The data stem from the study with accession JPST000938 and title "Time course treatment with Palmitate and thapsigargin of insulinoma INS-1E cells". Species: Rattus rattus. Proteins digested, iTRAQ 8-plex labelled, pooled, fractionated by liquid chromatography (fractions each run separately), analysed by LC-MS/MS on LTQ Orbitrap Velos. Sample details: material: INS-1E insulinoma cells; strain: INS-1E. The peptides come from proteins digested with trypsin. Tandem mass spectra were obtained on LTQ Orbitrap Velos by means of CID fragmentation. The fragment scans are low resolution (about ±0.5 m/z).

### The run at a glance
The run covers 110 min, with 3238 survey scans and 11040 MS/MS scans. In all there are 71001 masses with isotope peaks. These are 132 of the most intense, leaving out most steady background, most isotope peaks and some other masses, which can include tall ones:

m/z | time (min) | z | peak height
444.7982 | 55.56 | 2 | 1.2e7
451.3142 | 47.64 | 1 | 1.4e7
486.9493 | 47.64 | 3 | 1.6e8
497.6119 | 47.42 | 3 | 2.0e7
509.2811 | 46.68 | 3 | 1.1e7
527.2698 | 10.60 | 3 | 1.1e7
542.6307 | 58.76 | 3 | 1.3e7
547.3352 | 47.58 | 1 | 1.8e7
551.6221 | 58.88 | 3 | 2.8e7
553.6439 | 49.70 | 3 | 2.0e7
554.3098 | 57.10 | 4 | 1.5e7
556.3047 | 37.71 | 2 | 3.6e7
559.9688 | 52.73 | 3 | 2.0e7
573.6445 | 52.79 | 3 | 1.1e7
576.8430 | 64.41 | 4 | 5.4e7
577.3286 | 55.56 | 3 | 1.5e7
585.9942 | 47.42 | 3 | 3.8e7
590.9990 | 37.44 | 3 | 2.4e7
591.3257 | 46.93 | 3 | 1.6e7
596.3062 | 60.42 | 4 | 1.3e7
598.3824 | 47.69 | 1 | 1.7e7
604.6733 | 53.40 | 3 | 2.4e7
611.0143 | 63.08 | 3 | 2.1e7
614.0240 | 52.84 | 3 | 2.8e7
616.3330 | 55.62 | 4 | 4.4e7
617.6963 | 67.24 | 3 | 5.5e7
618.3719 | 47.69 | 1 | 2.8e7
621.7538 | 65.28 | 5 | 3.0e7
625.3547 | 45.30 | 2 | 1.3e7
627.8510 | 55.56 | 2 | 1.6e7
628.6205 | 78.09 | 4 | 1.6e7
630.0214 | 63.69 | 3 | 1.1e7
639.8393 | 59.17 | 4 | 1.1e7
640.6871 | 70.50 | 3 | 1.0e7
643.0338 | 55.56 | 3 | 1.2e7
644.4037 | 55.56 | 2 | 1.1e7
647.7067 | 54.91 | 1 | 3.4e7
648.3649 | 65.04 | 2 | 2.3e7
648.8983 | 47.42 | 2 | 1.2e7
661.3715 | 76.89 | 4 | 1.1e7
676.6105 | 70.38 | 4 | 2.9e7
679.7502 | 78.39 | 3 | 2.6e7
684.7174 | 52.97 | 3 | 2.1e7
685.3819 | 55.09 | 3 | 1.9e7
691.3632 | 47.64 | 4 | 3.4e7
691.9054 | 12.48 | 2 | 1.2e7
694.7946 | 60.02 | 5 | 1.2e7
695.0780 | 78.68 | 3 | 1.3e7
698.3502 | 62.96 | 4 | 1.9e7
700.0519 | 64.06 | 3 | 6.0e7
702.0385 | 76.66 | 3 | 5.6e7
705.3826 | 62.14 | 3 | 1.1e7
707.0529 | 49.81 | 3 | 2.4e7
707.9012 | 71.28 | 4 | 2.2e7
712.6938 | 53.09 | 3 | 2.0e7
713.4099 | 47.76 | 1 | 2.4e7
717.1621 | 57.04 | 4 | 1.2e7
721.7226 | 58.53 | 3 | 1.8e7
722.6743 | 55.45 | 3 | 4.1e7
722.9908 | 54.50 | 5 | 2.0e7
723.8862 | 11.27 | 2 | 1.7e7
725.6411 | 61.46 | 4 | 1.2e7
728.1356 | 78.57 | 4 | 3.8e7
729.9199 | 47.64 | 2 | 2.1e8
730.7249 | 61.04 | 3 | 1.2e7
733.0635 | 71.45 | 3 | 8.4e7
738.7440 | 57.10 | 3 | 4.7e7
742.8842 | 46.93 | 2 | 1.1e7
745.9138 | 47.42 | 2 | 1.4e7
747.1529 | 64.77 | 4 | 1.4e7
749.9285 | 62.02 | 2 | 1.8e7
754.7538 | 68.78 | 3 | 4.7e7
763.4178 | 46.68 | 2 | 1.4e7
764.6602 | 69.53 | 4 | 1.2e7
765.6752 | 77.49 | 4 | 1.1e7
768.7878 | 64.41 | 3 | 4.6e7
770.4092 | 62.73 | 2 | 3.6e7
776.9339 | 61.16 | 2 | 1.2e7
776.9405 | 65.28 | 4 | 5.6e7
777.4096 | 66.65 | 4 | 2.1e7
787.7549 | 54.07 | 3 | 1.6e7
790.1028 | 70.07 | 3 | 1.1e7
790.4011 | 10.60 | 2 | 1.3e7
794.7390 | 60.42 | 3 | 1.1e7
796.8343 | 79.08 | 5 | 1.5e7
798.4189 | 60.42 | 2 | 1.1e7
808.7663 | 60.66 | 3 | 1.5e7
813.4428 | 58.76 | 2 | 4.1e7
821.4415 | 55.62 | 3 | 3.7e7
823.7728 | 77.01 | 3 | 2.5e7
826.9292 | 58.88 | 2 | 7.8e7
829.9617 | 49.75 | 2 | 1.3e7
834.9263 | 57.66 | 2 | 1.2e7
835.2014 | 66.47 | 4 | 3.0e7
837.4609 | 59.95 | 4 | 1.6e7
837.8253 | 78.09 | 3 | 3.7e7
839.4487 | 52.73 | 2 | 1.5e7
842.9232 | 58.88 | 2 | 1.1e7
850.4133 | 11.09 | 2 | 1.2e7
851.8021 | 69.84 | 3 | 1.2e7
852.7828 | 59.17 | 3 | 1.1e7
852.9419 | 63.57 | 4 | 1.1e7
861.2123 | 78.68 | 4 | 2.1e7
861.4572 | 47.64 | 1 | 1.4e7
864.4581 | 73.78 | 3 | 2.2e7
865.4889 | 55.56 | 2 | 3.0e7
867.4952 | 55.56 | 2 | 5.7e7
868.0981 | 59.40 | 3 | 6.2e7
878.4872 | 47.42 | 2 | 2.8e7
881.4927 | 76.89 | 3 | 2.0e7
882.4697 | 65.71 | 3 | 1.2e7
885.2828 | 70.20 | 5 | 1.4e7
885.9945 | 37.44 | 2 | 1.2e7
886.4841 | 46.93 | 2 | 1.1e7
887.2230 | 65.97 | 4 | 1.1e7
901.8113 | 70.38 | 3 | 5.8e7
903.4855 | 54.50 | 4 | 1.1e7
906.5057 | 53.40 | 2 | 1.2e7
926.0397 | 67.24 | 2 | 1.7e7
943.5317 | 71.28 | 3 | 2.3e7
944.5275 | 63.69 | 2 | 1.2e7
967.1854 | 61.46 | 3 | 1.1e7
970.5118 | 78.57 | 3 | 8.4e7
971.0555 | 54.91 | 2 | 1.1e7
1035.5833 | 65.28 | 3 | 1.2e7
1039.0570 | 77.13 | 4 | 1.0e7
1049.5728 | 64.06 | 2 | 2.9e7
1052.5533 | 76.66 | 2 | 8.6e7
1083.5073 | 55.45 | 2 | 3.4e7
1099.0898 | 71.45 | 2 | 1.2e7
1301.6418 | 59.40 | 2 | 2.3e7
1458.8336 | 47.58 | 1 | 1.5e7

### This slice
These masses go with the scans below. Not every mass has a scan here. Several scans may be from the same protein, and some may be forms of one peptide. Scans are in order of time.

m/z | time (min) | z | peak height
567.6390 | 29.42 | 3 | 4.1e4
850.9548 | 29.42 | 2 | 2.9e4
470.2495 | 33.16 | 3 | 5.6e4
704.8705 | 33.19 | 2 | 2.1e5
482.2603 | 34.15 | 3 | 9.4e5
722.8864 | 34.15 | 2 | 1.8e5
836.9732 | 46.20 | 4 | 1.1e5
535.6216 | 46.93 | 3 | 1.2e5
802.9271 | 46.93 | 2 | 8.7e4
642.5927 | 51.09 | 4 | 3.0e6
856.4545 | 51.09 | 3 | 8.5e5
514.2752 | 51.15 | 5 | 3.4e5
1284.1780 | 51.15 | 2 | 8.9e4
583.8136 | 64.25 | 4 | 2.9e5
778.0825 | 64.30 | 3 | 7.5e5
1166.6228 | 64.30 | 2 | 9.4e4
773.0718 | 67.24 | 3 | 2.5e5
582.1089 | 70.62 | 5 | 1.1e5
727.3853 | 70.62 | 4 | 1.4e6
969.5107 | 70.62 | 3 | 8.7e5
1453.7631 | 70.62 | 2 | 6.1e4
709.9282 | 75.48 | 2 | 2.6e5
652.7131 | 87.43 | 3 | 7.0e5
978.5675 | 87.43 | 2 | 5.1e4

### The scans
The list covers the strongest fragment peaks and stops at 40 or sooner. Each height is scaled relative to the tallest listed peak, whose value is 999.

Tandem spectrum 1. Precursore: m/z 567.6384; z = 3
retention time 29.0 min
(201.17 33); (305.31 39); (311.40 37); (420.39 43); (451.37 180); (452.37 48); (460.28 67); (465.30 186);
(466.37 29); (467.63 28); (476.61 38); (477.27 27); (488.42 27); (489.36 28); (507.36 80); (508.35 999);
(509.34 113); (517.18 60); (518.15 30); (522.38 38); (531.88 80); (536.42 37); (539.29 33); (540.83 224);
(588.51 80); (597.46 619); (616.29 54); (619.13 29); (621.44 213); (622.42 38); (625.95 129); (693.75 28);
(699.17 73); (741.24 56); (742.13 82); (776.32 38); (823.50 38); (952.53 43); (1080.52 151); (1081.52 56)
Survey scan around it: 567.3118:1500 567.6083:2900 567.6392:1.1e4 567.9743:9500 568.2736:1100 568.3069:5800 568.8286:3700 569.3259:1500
Top candidate: [iTRAQ8plex]-C[Carbamidomethyl]VGSDEQLGK[iTRAQ8plex]
Probability correct: 99%
Close rivals: none close
From: eIF-2-alpha kinase GCN2 (Eif2ak4, D4A7V9, Rattus norvegicus)
Explained peaks:
(201.17 33) <n/a>; (305.31 39) <n/a>; (311.40 37) <n/a>; (420.39 43) <n/a>; (451.37 180) <y1>; (452.37 48) <y1 iso1>; (460.28 67) <n/a>; (465.30 186) <b1>;
(466.37 29) <b1 iso1>; (467.63 28) <n/a>; (476.61 38) <n/a>; (477.27 27) <n/a>; (488.42 27) <y6-H2O^2+>; (489.36 28) <n/a>; (507.36 80) <n/a>; (508.35 999) <y2>;
(509.34 113) <y2 iso1>; (517.18 60) <n/a>; (518.15 30) <n/a>; (522.38 38) <n/a>; (531.88 80) <n/a>; (536.42 37) <a2>; (539.29 33) <n/a>; (540.83 224) <y7^2+ or b7^2+>;
(588.51 80) <b8-H2O^2+>; (597.46 619) <b8^2+>; (616.29 54) <n/a>; (619.13 29) <y9^2+>; (621.44 213) <y3>; (622.42 38) <y3 iso1>; (625.95 129) <b9^2+>; (693.75 28) <n/a>;
(699.17 73) <n/a>; (741.24 56) <n/a>; (742.13 82) <n/a>; (776.32 38) <n/a>; (823.50 38) <b5>; (952.53 43) <b6>; (1080.52 151) <b7>; (1081.52 56) <b7 iso1>

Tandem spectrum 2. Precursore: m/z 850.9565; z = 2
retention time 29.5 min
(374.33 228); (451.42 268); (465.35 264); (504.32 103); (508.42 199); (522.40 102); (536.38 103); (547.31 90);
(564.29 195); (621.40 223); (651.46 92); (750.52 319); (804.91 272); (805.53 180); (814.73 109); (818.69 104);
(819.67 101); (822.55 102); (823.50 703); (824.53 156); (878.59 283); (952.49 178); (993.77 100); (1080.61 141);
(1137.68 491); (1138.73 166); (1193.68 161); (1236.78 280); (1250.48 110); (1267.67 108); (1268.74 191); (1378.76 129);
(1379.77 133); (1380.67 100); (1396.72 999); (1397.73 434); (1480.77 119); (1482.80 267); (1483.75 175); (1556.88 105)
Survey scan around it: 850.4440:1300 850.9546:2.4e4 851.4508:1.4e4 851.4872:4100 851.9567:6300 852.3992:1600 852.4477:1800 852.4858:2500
The same neutral mass as scan 1, in a different charge state. Recurring here: scan 1's b1, b5, b6, y1 and y2.
Top candidate: [iTRAQ8plex]-C[Carbamidomethyl]VGSDEQLGK[iTRAQ8plex]
Probability correct: 99%
Close rivals: none close
From: eIF-2-alpha kinase GCN2 (Eif2ak4, D4A7V9, Rattus norvegicus)
Explained peaks:
(374.33 228) <n/a>; (451.42 268) <y1>; (465.35 264) <b1>; (504.32 103) <n/a>; (508.42 199) <y2>; (522.40 102) <n/a>; (536.38 103) <a2>; (547.31 90) <b2-NH3>;
(564.29 195) <b2>; (621.40 223) <b3 or y3>; (651.46 92) <n/a>; (750.52 319) <n/a>; (804.91 272) <n/a>; (805.53 180) <b5-H2O>; (814.73 109) <n/a>; (818.69 104) <n/a>;
(819.67 101) <n/a>; (822.55 102) <n/a>; (823.50 703) <b5>; (824.53 156) <b5 iso1>; (878.59 283) <y5>; (952.49 178) <b6>; (993.77 100) <n/a>; (1080.61 141) <y7 or b7>;
(1137.68 491) <y8>; (1138.73 166) <y8 iso1>; (1193.68 161) <b8>; (1236.78 280) <y9>; (1250.48 110) <n/a>; (1267.67 108) <n/a>; (1268.74 191) <n/a>; (1378.76 129) <n/a>;
(1379.77 133) <n/a>; (1380.67 100) <n/a>; (1396.72 999) <n/a>; (1397.73 434) <n/a>; (1480.77 119) <n/a>; (1482.80 267) <n/a>; (1483.75 175) <n/a>; (1556.88 105) <n/a>

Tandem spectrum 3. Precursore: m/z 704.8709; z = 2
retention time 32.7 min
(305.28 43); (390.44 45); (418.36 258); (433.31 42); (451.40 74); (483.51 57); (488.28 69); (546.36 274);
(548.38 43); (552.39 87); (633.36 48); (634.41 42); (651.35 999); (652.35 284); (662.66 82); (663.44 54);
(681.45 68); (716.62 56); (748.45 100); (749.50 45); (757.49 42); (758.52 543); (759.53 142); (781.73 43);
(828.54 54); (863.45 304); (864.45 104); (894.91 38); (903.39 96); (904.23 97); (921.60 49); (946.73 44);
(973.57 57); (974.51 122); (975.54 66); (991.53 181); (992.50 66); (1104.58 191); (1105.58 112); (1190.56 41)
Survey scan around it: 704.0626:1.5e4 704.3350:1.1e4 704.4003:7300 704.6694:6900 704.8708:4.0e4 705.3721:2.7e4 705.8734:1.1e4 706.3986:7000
Top candidate: [iTRAQ8plex]-IQPDYPSER
Probability correct: 99%
Close rivals: none close
From: Sin3A associated protein 130 (Sap130, A0ABK0MAF5, Rattus norvegicus)
Explained peaks:
(305.28 43) <n/a>; (390.44 45) <a1>; (418.36 258) <b1>; (433.31 42) <n/a>; (451.40 74) <n/a>; (483.51 57) <n/a>; (488.28 69) <y4>; (546.36 274) <b2>;
(548.38 43) <n/a>; (552.39 87) <n/a>; (633.36 48) <y5-H2O>; (634.41 42) <n/a>; (651.35 999) <y5>; (652.35 284) <y5 iso1>; (662.66 82) <n/a>; (663.44 54) <n/a>;
(681.45 68) <n/a>; (716.62 56) <n/a>; (748.45 100) <y6-H2O>; (749.50 45) <y6-H2O iso1>; (757.49 42) <n/a>; (758.52 543) <b4>; (759.53 142) <b4 iso1>; (781.73 43) <n/a>;
(828.54 54) <n/a>; (863.45 304) <y7>; (864.45 104) <y7 iso1>; (894.91 38) <n/a>; (903.39 96) <b5-H2O>; (904.23 97) <n/a>; (921.60 49) <b5>; (946.73 44) <n/a>;
(973.57 57) <y8-H2O>; (974.51 122) <y8-NH3>; (975.54 66) <y8-NH3 iso1>; (991.53 181) <y8>; (992.50 66) <y8 iso1>; (1104.58 191) <n/a>; (1105.58 112) <n/a>; (1190.56 41) <n/a>

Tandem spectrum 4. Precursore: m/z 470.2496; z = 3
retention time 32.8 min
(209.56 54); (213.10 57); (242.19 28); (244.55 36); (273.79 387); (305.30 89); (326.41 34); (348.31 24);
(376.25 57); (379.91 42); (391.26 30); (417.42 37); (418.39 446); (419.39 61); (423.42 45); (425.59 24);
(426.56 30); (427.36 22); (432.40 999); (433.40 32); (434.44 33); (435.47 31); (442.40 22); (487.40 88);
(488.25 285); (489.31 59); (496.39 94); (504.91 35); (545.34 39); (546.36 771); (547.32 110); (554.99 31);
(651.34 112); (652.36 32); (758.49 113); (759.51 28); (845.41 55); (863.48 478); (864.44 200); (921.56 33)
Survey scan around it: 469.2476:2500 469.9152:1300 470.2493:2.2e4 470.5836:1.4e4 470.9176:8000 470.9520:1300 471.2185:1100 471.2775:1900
The same neutral mass as scan 3, at another charge and at about the same time. Recurring here: that scan's b1, b2, b4, b5, y4, y5 and y7.
Top candidate: [iTRAQ8plex]-IQPDYPSER
Probability correct: 98%
Close rivals: none close
From: Sin3A associated protein 130 (Sap130, A0ABK0MAF5, Rattus norvegicus)
Explained peaks:
(209.56 54) <n/a>; (213.10 57) <n/a>; (242.19 28) <n/a>; (244.55 36) <n/a>; (273.79 387) <b2^2+>; (305.30 89) <n/a>; (326.41 34) <y5^2+>; (348.31 24) <n/a>;
(376.25 57) <n/a>; (379.91 42) <b4^2+>; (391.26 30) <y3>; (417.42 37) <n/a>; (418.39 446) <b1>; (419.39 61) <b1 iso1>; (423.42 45) <n/a>; (425.59 24) <n/a>;
(426.56 30) <n/a>; (427.36 22) <n/a>; (432.40 999) <y7^2+>; (433.40 32) <n/a>; (434.44 33) <n/a>; (435.47 31) <n/a>; (442.40 22) <n/a>; (487.40 88) <y8-H2O^2+>;
(488.25 285) <y4>; (489.31 59) <y4 iso1>; (496.39 94) <y8^2+>; (504.91 35) <n/a>; (545.34 39) <n/a>; (546.36 771) <b2>; (547.32 110) <b2 iso1>; (554.99 31) <n/a>;
(651.34 112) <y5>; (652.36 32) <y5 iso1>; (758.49 113) <b4>; (759.51 28) <b4 iso1>; (845.41 55) <y7-H2O>; (863.48 478) <y7>; (864.44 200) <y7 iso1>; (921.56 33) <b5>

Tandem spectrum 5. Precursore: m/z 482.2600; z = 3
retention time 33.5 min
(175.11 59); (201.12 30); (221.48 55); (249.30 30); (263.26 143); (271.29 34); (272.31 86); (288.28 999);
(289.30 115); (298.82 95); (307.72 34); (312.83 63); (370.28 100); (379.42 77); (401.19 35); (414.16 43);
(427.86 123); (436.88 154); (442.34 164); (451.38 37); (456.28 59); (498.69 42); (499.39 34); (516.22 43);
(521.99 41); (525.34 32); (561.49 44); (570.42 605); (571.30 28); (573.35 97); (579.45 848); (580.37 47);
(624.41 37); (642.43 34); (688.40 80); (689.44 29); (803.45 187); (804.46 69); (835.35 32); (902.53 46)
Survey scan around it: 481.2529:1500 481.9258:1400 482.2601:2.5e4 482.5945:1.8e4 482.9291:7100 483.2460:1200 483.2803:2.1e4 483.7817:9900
Top candidate: [iTRAQ8plex]-HTVDDGLDIR
Probability correct: 99%
Close rivals: none close
From: Cullin-associated NEDD8-dissociated protein 1 (Cand1, P97536, Rattus norvegicus)
Explained peaks:
(175.11 59) <y1>; (201.12 30) <n/a>; (221.48 55) <n/a>; (249.30 30) <n/a>; (263.26 143) <b2-H2O^2+>; (271.29 34) <y2-NH3>; (272.31 86) <b2^2+>; (288.28 999) <y2>;
(289.30 115) <n/a>; (298.82 95) <n/a>; (307.72 34) <n/a>; (312.83 63) <n/a>; (370.28 100) <b4-H2O^2+>; (379.42 77) <b4^2+>; (401.19 35) <n/a>; (414.16 43) <n/a>;
(427.86 123) <b5-H2O^2+>; (436.88 154) <b5^2+>; (442.34 164) <b1>; (451.38 37) <n/a>; (456.28 59) <b6-H2O^2+>; (498.69 42) <n/a>; (499.39 34) <y4-NH3>; (516.22 43) <y4>;
(521.99 41) <b7^2+>; (525.34 32) <b2-H2O>; (561.49 44) <n/a>; (570.42 605) <b8-H2O^2+>; (571.30 28) <n/a>; (573.35 97) <y5>; (579.45 848) <b8^2+>; (580.37 47) <n/a>;
(624.41 37) <b3-H2O>; (642.43 34) <b3>; (688.40 80) <y6>; (689.44 29) <y6 iso1>; (803.45 187) <y7>; (804.46 69) <y7 iso1>; (835.35 32) <n/a>; (902.53 46) <y8>

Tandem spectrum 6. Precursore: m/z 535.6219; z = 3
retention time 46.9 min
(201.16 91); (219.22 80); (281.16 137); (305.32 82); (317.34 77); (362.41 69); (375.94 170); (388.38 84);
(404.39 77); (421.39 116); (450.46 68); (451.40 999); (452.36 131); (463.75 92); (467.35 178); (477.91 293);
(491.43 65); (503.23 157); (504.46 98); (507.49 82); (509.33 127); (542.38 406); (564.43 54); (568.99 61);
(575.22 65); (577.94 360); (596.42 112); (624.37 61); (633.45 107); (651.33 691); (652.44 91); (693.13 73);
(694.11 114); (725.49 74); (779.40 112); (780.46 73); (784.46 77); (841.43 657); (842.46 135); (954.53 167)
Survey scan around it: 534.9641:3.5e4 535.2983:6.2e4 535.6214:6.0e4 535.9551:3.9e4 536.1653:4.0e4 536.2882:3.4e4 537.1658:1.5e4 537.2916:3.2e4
Top candidate: [iTRAQ8plex]-GFDC[Carbamidomethyl]GLEAK[iTRAQ8plex]
Probability correct: 99%
Close rivals: none close
From: Alpha-mannosidase (Man2a2, A0A0G2JWG1, Rattus norvegicus)
Explained peaks:
(201.16 91) <n/a>; (219.22 80) <n/a>; (281.16 137) <n/a>; (305.32 82) <n/a>; (317.34 77) <n/a>; (362.41 69) <b1>; (375.94 170) <n/a>; (388.38 84) <n/a>;
(404.39 77) <n/a>; (421.39 116) <b5^2+>; (450.46 68) <n/a>; (451.40 999) <y1>; (452.36 131) <y1 iso1>; (463.75 92) <n/a>; (467.35 178) <n/a>; (477.91 293) <b6^2+>;
(491.43 65) <n/a>; (503.23 157) <n/a>; (504.46 98) <n/a>; (507.49 82) <n/a>; (509.33 127) <b2>; (542.38 406) <b7^2+>; (564.43 54) <n/a>; (568.99 61) <b8-H2O^2+>;
(575.22 65) <n/a>; (577.94 360) <b8^2+>; (596.42 112) <a3>; (624.37 61) <b3>; (633.45 107) <y3-H2O>; (651.33 691) <y3>; (652.44 91) <y3 iso1>; (693.13 73) <n/a>;
(694.11 114) <n/a>; (725.49 74) <n/a>; (779.40 112) <n/a>; (780.46 73) <n/a>; (784.46 77) <b4>; (841.43 657) <b5>; (842.46 135) <b5 iso1>; (954.53 167) <b6>

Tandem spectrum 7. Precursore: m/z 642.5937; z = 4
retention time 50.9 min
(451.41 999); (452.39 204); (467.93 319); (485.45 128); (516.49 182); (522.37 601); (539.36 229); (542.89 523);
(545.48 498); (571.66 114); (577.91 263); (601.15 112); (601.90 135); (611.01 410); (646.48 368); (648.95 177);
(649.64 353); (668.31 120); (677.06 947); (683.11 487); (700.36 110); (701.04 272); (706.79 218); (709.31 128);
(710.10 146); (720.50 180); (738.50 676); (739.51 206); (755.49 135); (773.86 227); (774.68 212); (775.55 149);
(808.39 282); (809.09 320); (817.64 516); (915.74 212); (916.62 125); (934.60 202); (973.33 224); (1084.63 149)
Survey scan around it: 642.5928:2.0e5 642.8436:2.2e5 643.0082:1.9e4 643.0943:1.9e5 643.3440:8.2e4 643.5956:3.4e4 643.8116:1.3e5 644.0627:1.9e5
Top candidate: [iTRAQ8plex]-LLDEGHDPVHESPVDTAK[iTRAQ8plex]
Probability correct: 99%
Close rivals: none close
From: Secretogranin-1 (Chgb, O35314, Rattus norvegicus)
Explained peaks:
(451.41 999) <y1>; (452.39 204) <y1 iso1>; (467.93 319) <y6^2+>; (485.45 128) <b6^2+>; (516.49 182) <b11^3+>; (522.37 601) <y2>; (539.36 229) <n/a>; (542.89 523) <b7^2+>;
(545.48 498) <b12^3+>; (571.66 114) <n/a>; (577.91 263) <b13^3+>; (601.15 112) <n/a>; (601.90 135) <n/a>; (611.01 410) <b14^3+>; (646.48 368) <b3>; (648.95 177) <n/a>;
(649.64 353) <n/a>; (668.31 120) <n/a>; (677.06 947) <n/a>; (683.11 487) <b16^3+>; (700.36 110) <n/a>; (701.04 272) <n/a>; (706.79 218) <n/a>; (709.31 128) <b10^2+>;
(710.10 146) <n/a>; (720.50 180) <y4-H2O>; (738.50 676) <y4>; (739.51 206) <y4 iso1>; (755.49 135) <n/a>; (773.86 227) <b11^2+>; (774.68 212) <n/a>; (775.55 149) <n/a>;
(808.39 282) <n/a>; (809.09 320) <n/a>; (817.64 516) <b12^2+>; (915.74 212) <b14^2+>; (916.62 125) <n/a>; (934.60 202) <y6>; (973.33 224) <b15^2+>; (1084.63 149) <b7>

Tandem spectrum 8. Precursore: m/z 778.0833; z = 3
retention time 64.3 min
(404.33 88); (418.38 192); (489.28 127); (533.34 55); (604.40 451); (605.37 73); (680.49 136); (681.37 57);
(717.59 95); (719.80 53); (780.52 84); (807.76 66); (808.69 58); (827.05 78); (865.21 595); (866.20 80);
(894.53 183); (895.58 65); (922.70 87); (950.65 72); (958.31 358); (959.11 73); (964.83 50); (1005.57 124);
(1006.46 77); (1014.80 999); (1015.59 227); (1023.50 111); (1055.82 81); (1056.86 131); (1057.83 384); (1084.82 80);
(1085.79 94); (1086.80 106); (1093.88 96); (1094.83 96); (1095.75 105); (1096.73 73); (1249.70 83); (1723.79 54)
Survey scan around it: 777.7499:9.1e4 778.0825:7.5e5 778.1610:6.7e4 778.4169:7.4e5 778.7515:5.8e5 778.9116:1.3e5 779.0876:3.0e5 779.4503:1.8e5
Top candidate: [iTRAQ8plex]-LADIC[Carbamidomethyl]K[iTRAQ8plex]EDVFEQTR
Probability correct: 99%
Close rivals: none close
From: eIF-2-alpha kinase GCN2 (Eif2ak4, D4A7V9, Rattus norvegicus)
Explained peaks:
(404.33 88) <y3>; (418.38 192) <b1>; (489.28 127) <b2>; (533.34 55) <y4>; (604.40 451) <b3>; (605.37 73) <b3 iso1>; (680.49 136) <y5>; (681.37 57) <y5 iso1>;
(717.59 95) <b4>; (719.80 53) <n/a>; (780.52 84) <n/a>; (807.76 66) <n/a>; (808.69 58) <n/a>; (827.05 78) <b9^2+>; (865.21 595) <y11^2+>; (866.20 80) <n/a>;
(894.53 183) <y7>; (895.58 65) <y7 iso1>; (922.70 87) <y12^2+>; (950.65 72) <n/a>; (958.31 358) <y13^2+>; (959.11 73) <n/a>; (964.83 50) <n/a>; (1005.57 124) <y8-H2O>;
(1006.46 77) <y8-H2O iso1>; (1014.80 999) <n/a>; (1015.59 227) <n/a>; (1023.50 111) <y8>; (1055.82 81) <n/a>; (1056.86 131) <n/a>; (1057.83 384) <n/a>; (1084.82 80) <n/a>;
(1085.79 94) <n/a>; (1086.80 106) <n/a>; (1093.88 96) <n/a>; (1094.83 96) <n/a>; (1095.75 105) <n/a>; (1096.73 73) <n/a>; (1249.70 83) <n/a>; (1723.79 54) <n/a>

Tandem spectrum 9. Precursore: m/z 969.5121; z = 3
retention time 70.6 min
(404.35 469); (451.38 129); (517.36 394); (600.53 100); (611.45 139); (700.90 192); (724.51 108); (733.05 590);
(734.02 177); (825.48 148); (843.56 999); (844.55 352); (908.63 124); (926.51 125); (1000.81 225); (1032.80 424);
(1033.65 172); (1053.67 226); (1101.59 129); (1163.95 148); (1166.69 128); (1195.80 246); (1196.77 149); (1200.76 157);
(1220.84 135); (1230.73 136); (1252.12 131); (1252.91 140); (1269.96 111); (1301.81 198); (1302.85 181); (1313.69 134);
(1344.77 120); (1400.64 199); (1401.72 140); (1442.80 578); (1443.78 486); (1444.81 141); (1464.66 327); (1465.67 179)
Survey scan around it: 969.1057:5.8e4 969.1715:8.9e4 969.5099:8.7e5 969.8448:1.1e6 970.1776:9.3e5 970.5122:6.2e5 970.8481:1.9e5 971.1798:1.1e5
Top candidate: [iTRAQ8plex]-VLPNDPLFLEPHEEM[Oxidation]TLC[Carbamidomethyl]K[iTRAQ8plex]
Probability correct: 99%
Close rivals: none close
From: Cyclin-H (Ccnh, Q9R1A0, Rattus norvegicus)
Explained peaks:
(404.35 469) <b1>; (451.38 129) <y1>; (517.36 394) <b2>; (600.53 100) <n/a>; (611.45 139) <y2>; (700.90 192) <n/a>; (724.51 108) <y3>; (733.05 590) <y9^2+>;
(734.02 177) <n/a>; (825.48 148) <y4>; (843.56 999) <b5>; (844.55 352) <b5 iso1>; (908.63 124) <n/a>; (926.51 125) <n/a>; (1000.81 225) <n/a>; (1032.80 424) <y14^2+>;
(1033.65 172) <n/a>; (1053.67 226) <b7>; (1101.59 129) <y6>; (1163.95 148) <n/a>; (1166.69 128) <n/a>; (1195.80 246) <y17^2+>; (1196.77 149) <n/a>; (1200.76 157) <b8>;
(1220.84 135) <n/a>; (1230.73 136) <y7>; (1252.12 131) <y18^2+>; (1252.91 140) <n/a>; (1269.96 111) <n/a>; (1301.81 198) <n/a>; (1302.85 181) <n/a>; (1313.69 134) <b9>;
(1344.77 120) <n/a>; (1400.64 199) <n/a>; (1401.72 140) <n/a>; (1442.80 578) <b10>; (1443.78 486) <b10 iso1>; (1444.81 141) <n/a>; (1464.66 327) <y9>; (1465.67 179) <y9 iso1>

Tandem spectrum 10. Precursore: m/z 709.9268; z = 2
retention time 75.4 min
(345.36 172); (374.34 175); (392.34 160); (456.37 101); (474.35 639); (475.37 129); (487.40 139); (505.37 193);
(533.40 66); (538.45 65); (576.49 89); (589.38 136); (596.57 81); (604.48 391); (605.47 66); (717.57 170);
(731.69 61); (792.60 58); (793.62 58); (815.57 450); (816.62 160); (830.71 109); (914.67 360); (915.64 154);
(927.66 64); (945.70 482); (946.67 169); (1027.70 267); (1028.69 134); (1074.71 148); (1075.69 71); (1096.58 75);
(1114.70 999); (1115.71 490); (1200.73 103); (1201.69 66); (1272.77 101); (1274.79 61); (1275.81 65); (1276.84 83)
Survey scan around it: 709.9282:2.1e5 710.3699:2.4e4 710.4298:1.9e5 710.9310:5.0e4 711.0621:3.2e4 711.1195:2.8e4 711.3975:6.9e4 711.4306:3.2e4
Top candidate: [iTRAQ8plex]-SLVILDELGR
Probability correct: 99%
Close rivals: none close
From: DNA mismatch repair protein (Msh3, A0ABK0LER1, Rattus norvegicus)
Explained peaks:
(345.36 172) <y3>; (374.34 175) <n/a>; (392.34 160) <b1>; (456.37 101) <y4-H2O>; (474.35 639) <y4>; (475.37 129) <y4 iso1>; (487.40 139) <b2-H2O>; (505.37 193) <b2>;
(533.40 66) <n/a>; (538.45 65) <n/a>; (576.49 89) <a3>; (589.38 136) <y5>; (596.57 81) <n/a>; (604.48 391) <b3>; (605.47 66) <b3 iso1>; (717.57 170) <b4>;
(731.69 61) <n/a>; (792.60 58) <n/a>; (793.62 58) <n/a>; (815.57 450) <y7>; (816.62 160) <y7 iso1>; (830.71 109) <b5>; (914.67 360) <y8>; (915.64 154) <y8 iso1>;
(927.66 64) <b6-H2O>; (945.70 482) <b6>; (946.67 169) <b6 iso1>; (1027.70 267) <y9>; (1028.69 134) <y9 iso1>; (1074.71 148) <b7>; (1075.69 71) <b7 iso1>; (1096.58 75) <n/a>;
(1114.70 999) <n/a>; (1115.71 490) <n/a>; (1200.73 103) <n/a>; (1201.69 66) <n/a>; (1272.77 101) <n/a>; (1274.79 61) <n/a>; (1275.81 65) <n/a>; (1276.84 83) <n/a>

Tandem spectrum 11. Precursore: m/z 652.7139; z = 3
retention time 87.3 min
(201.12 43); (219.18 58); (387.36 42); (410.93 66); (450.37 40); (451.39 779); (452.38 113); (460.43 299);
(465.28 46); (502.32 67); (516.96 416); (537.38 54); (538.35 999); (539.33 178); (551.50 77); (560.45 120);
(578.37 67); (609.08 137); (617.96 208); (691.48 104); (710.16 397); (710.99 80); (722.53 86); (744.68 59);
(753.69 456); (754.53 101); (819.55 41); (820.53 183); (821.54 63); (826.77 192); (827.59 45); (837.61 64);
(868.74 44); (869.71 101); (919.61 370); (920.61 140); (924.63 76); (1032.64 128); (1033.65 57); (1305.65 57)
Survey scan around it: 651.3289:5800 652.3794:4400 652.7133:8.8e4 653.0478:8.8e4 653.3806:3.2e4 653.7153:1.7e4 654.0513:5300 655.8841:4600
Top candidate: [iTRAQ8plex]-C[Carbamidomethyl]IIEVLSN[Deamidated]ALSK[iTRAQ8plex]
Probability correct: 99%
Close rivals: none close
From: Secretogranin-1 (Chgb, O35314, Rattus norvegicus)
Explained peaks:
(201.12 43) <n/a>; (219.18 58) <n/a>; (387.36 42) <n/a>; (410.93 66) <n/a>; (450.37 40) <n/a>; (451.39 779) <y1>; (452.38 113) <y1 iso1>; (460.43 299) <b5^2+>;
(465.28 46) <b1>; (502.32 67) <n/a>; (516.96 416) <b6^2+>; (537.38 54) <n/a>; (538.35 999) <y2>; (539.33 178) <y2 iso1>; (551.50 77) <b7-H2O^2+>; (560.45 120) <n/a>;
(578.37 67) <b2>; (609.08 137) <b8-H2O^2+>; (617.96 208) <b8^2+>; (691.48 104) <b3>; (710.16 397) <b10^2+>; (710.99 80) <n/a>; (722.53 86) <y4>; (744.68 59) <b11-H2O^2+>;
(753.69 456) <b11^2+>; (754.53 101) <n/a>; (819.55 41) <y5-H2O>; (820.53 183) <b4>; (821.54 63) <b4 iso1>; (826.77 192) <n/a>; (827.59 45) <n/a>; (837.61 64) <y5>;
(868.74 44) <n/a>; (869.71 101) <n/a>; (919.61 370) <b5>; (920.61 140) <b5 iso1>; (924.63 76) <y6>; (1032.64 128) <b6>; (1033.65 57) <b6 iso1>; (1305.65 57) <b9>

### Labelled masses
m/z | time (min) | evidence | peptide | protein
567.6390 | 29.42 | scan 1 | [iTRAQ8plex]-C[Carbamidomethyl]VGSDEQLGK[iTRAQ8plex] | Eif2ak4
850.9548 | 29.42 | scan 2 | [iTRAQ8plex]-C[Carbamidomethyl]VGSDEQLGK[iTRAQ8plex] | Eif2ak4
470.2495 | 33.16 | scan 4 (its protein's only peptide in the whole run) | [iTRAQ8plex]-IQPDYPSER | Sap130 (rests on one peptide)
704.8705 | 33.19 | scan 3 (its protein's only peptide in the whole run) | [iTRAQ8plex]-IQPDYPSER | Sap130 (rests on one peptide)
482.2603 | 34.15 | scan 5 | [iTRAQ8plex]-HTVDDGLDIR | Cand1
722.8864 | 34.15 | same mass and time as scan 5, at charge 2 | [iTRAQ8plex]-HTVDDGLDIR | Cand1
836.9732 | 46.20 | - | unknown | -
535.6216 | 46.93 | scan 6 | [iTRAQ8plex]-GFDC[Carbamidomethyl]GLEAK[iTRAQ8plex] | Man2a2
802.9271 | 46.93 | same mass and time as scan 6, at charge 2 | [iTRAQ8plex]-GFDC[Carbamidomethyl]GLEAK[iTRAQ8plex] | Man2a2
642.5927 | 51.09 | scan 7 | [iTRAQ8plex]-LLDEGHDPVHESPVDTAK[iTRAQ8plex] | Chgb
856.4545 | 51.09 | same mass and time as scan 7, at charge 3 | [iTRAQ8plex]-LLDEGHDPVHESPVDTAK[iTRAQ8plex] | Chgb
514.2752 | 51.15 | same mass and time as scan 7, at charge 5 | [iTRAQ8plex]-LLDEGHDPVHESPVDTAK[iTRAQ8plex] | Chgb
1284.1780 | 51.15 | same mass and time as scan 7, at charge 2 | [iTRAQ8plex]-LLDEGHDPVHESPVDTAK[iTRAQ8plex] | Chgb
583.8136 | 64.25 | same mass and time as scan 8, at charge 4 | [iTRAQ8plex]-LADIC[Carbamidomethyl]K[iTRAQ8plex]EDVFEQTR | Eif2ak4
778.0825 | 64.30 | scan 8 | [iTRAQ8plex]-LADIC[Carbamidomethyl]K[iTRAQ8plex]EDVFEQTR | Eif2ak4
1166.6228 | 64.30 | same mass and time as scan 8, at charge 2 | [iTRAQ8plex]-LADIC[Carbamidomethyl]K[iTRAQ8plex]EDVFEQTR | Eif2ak4
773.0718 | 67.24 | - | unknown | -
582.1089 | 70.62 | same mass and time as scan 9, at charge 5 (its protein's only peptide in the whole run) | [iTRAQ8plex]-VLPNDPLFLEPHEEM[Oxidation]TLC[Carbamidomethyl]K[iTRAQ8plex] | Ccnh (rests on one peptide)
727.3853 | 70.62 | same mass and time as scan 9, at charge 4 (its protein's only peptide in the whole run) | [iTRAQ8plex]-VLPNDPLFLEPHEEM[Oxidation]TLC[Carbamidomethyl]K[iTRAQ8plex] | Ccnh (rests on one peptide)
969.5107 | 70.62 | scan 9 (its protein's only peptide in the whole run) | [iTRAQ8plex]-VLPNDPLFLEPHEEM[Oxidation]TLC[Carbamidomethyl]K[iTRAQ8plex] | Ccnh (rests on one peptide)
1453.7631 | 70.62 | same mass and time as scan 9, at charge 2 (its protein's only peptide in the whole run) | [iTRAQ8plex]-VLPNDPLFLEPHEEM[Oxidation]TLC[Carbamidomethyl]K[iTRAQ8plex] | Ccnh (rests on one peptide)
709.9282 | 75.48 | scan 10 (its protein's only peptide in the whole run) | [iTRAQ8plex]-SLVILDELGR | Msh3 (rests on one peptide)
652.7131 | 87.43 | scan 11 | [iTRAQ8plex]-C[Carbamidomethyl]IIEVLSN[Deamidated]ALSK[iTRAQ8plex] | Chgb
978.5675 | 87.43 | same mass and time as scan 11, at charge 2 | [iTRAQ8plex]-C[Carbamidomethyl]IIEVLSN[Deamidated]ALSK[iTRAQ8plex] | Chgb

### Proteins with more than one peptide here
- Scans 1, 2 and 8: 2 peptides of eIF-2-alpha kinase GCN2 (Eif2ak4, D4A7V9, Rattus norvegicus). These scans cover residues 285-294 and 450-463 of its 1649 residues.
- Scans 7 and 11: 2 peptides of Secretogranin-1 (Chgb, O35314, Rattus norvegicus). These scans cover residues 36-47 and 435-452 of its 675 residues.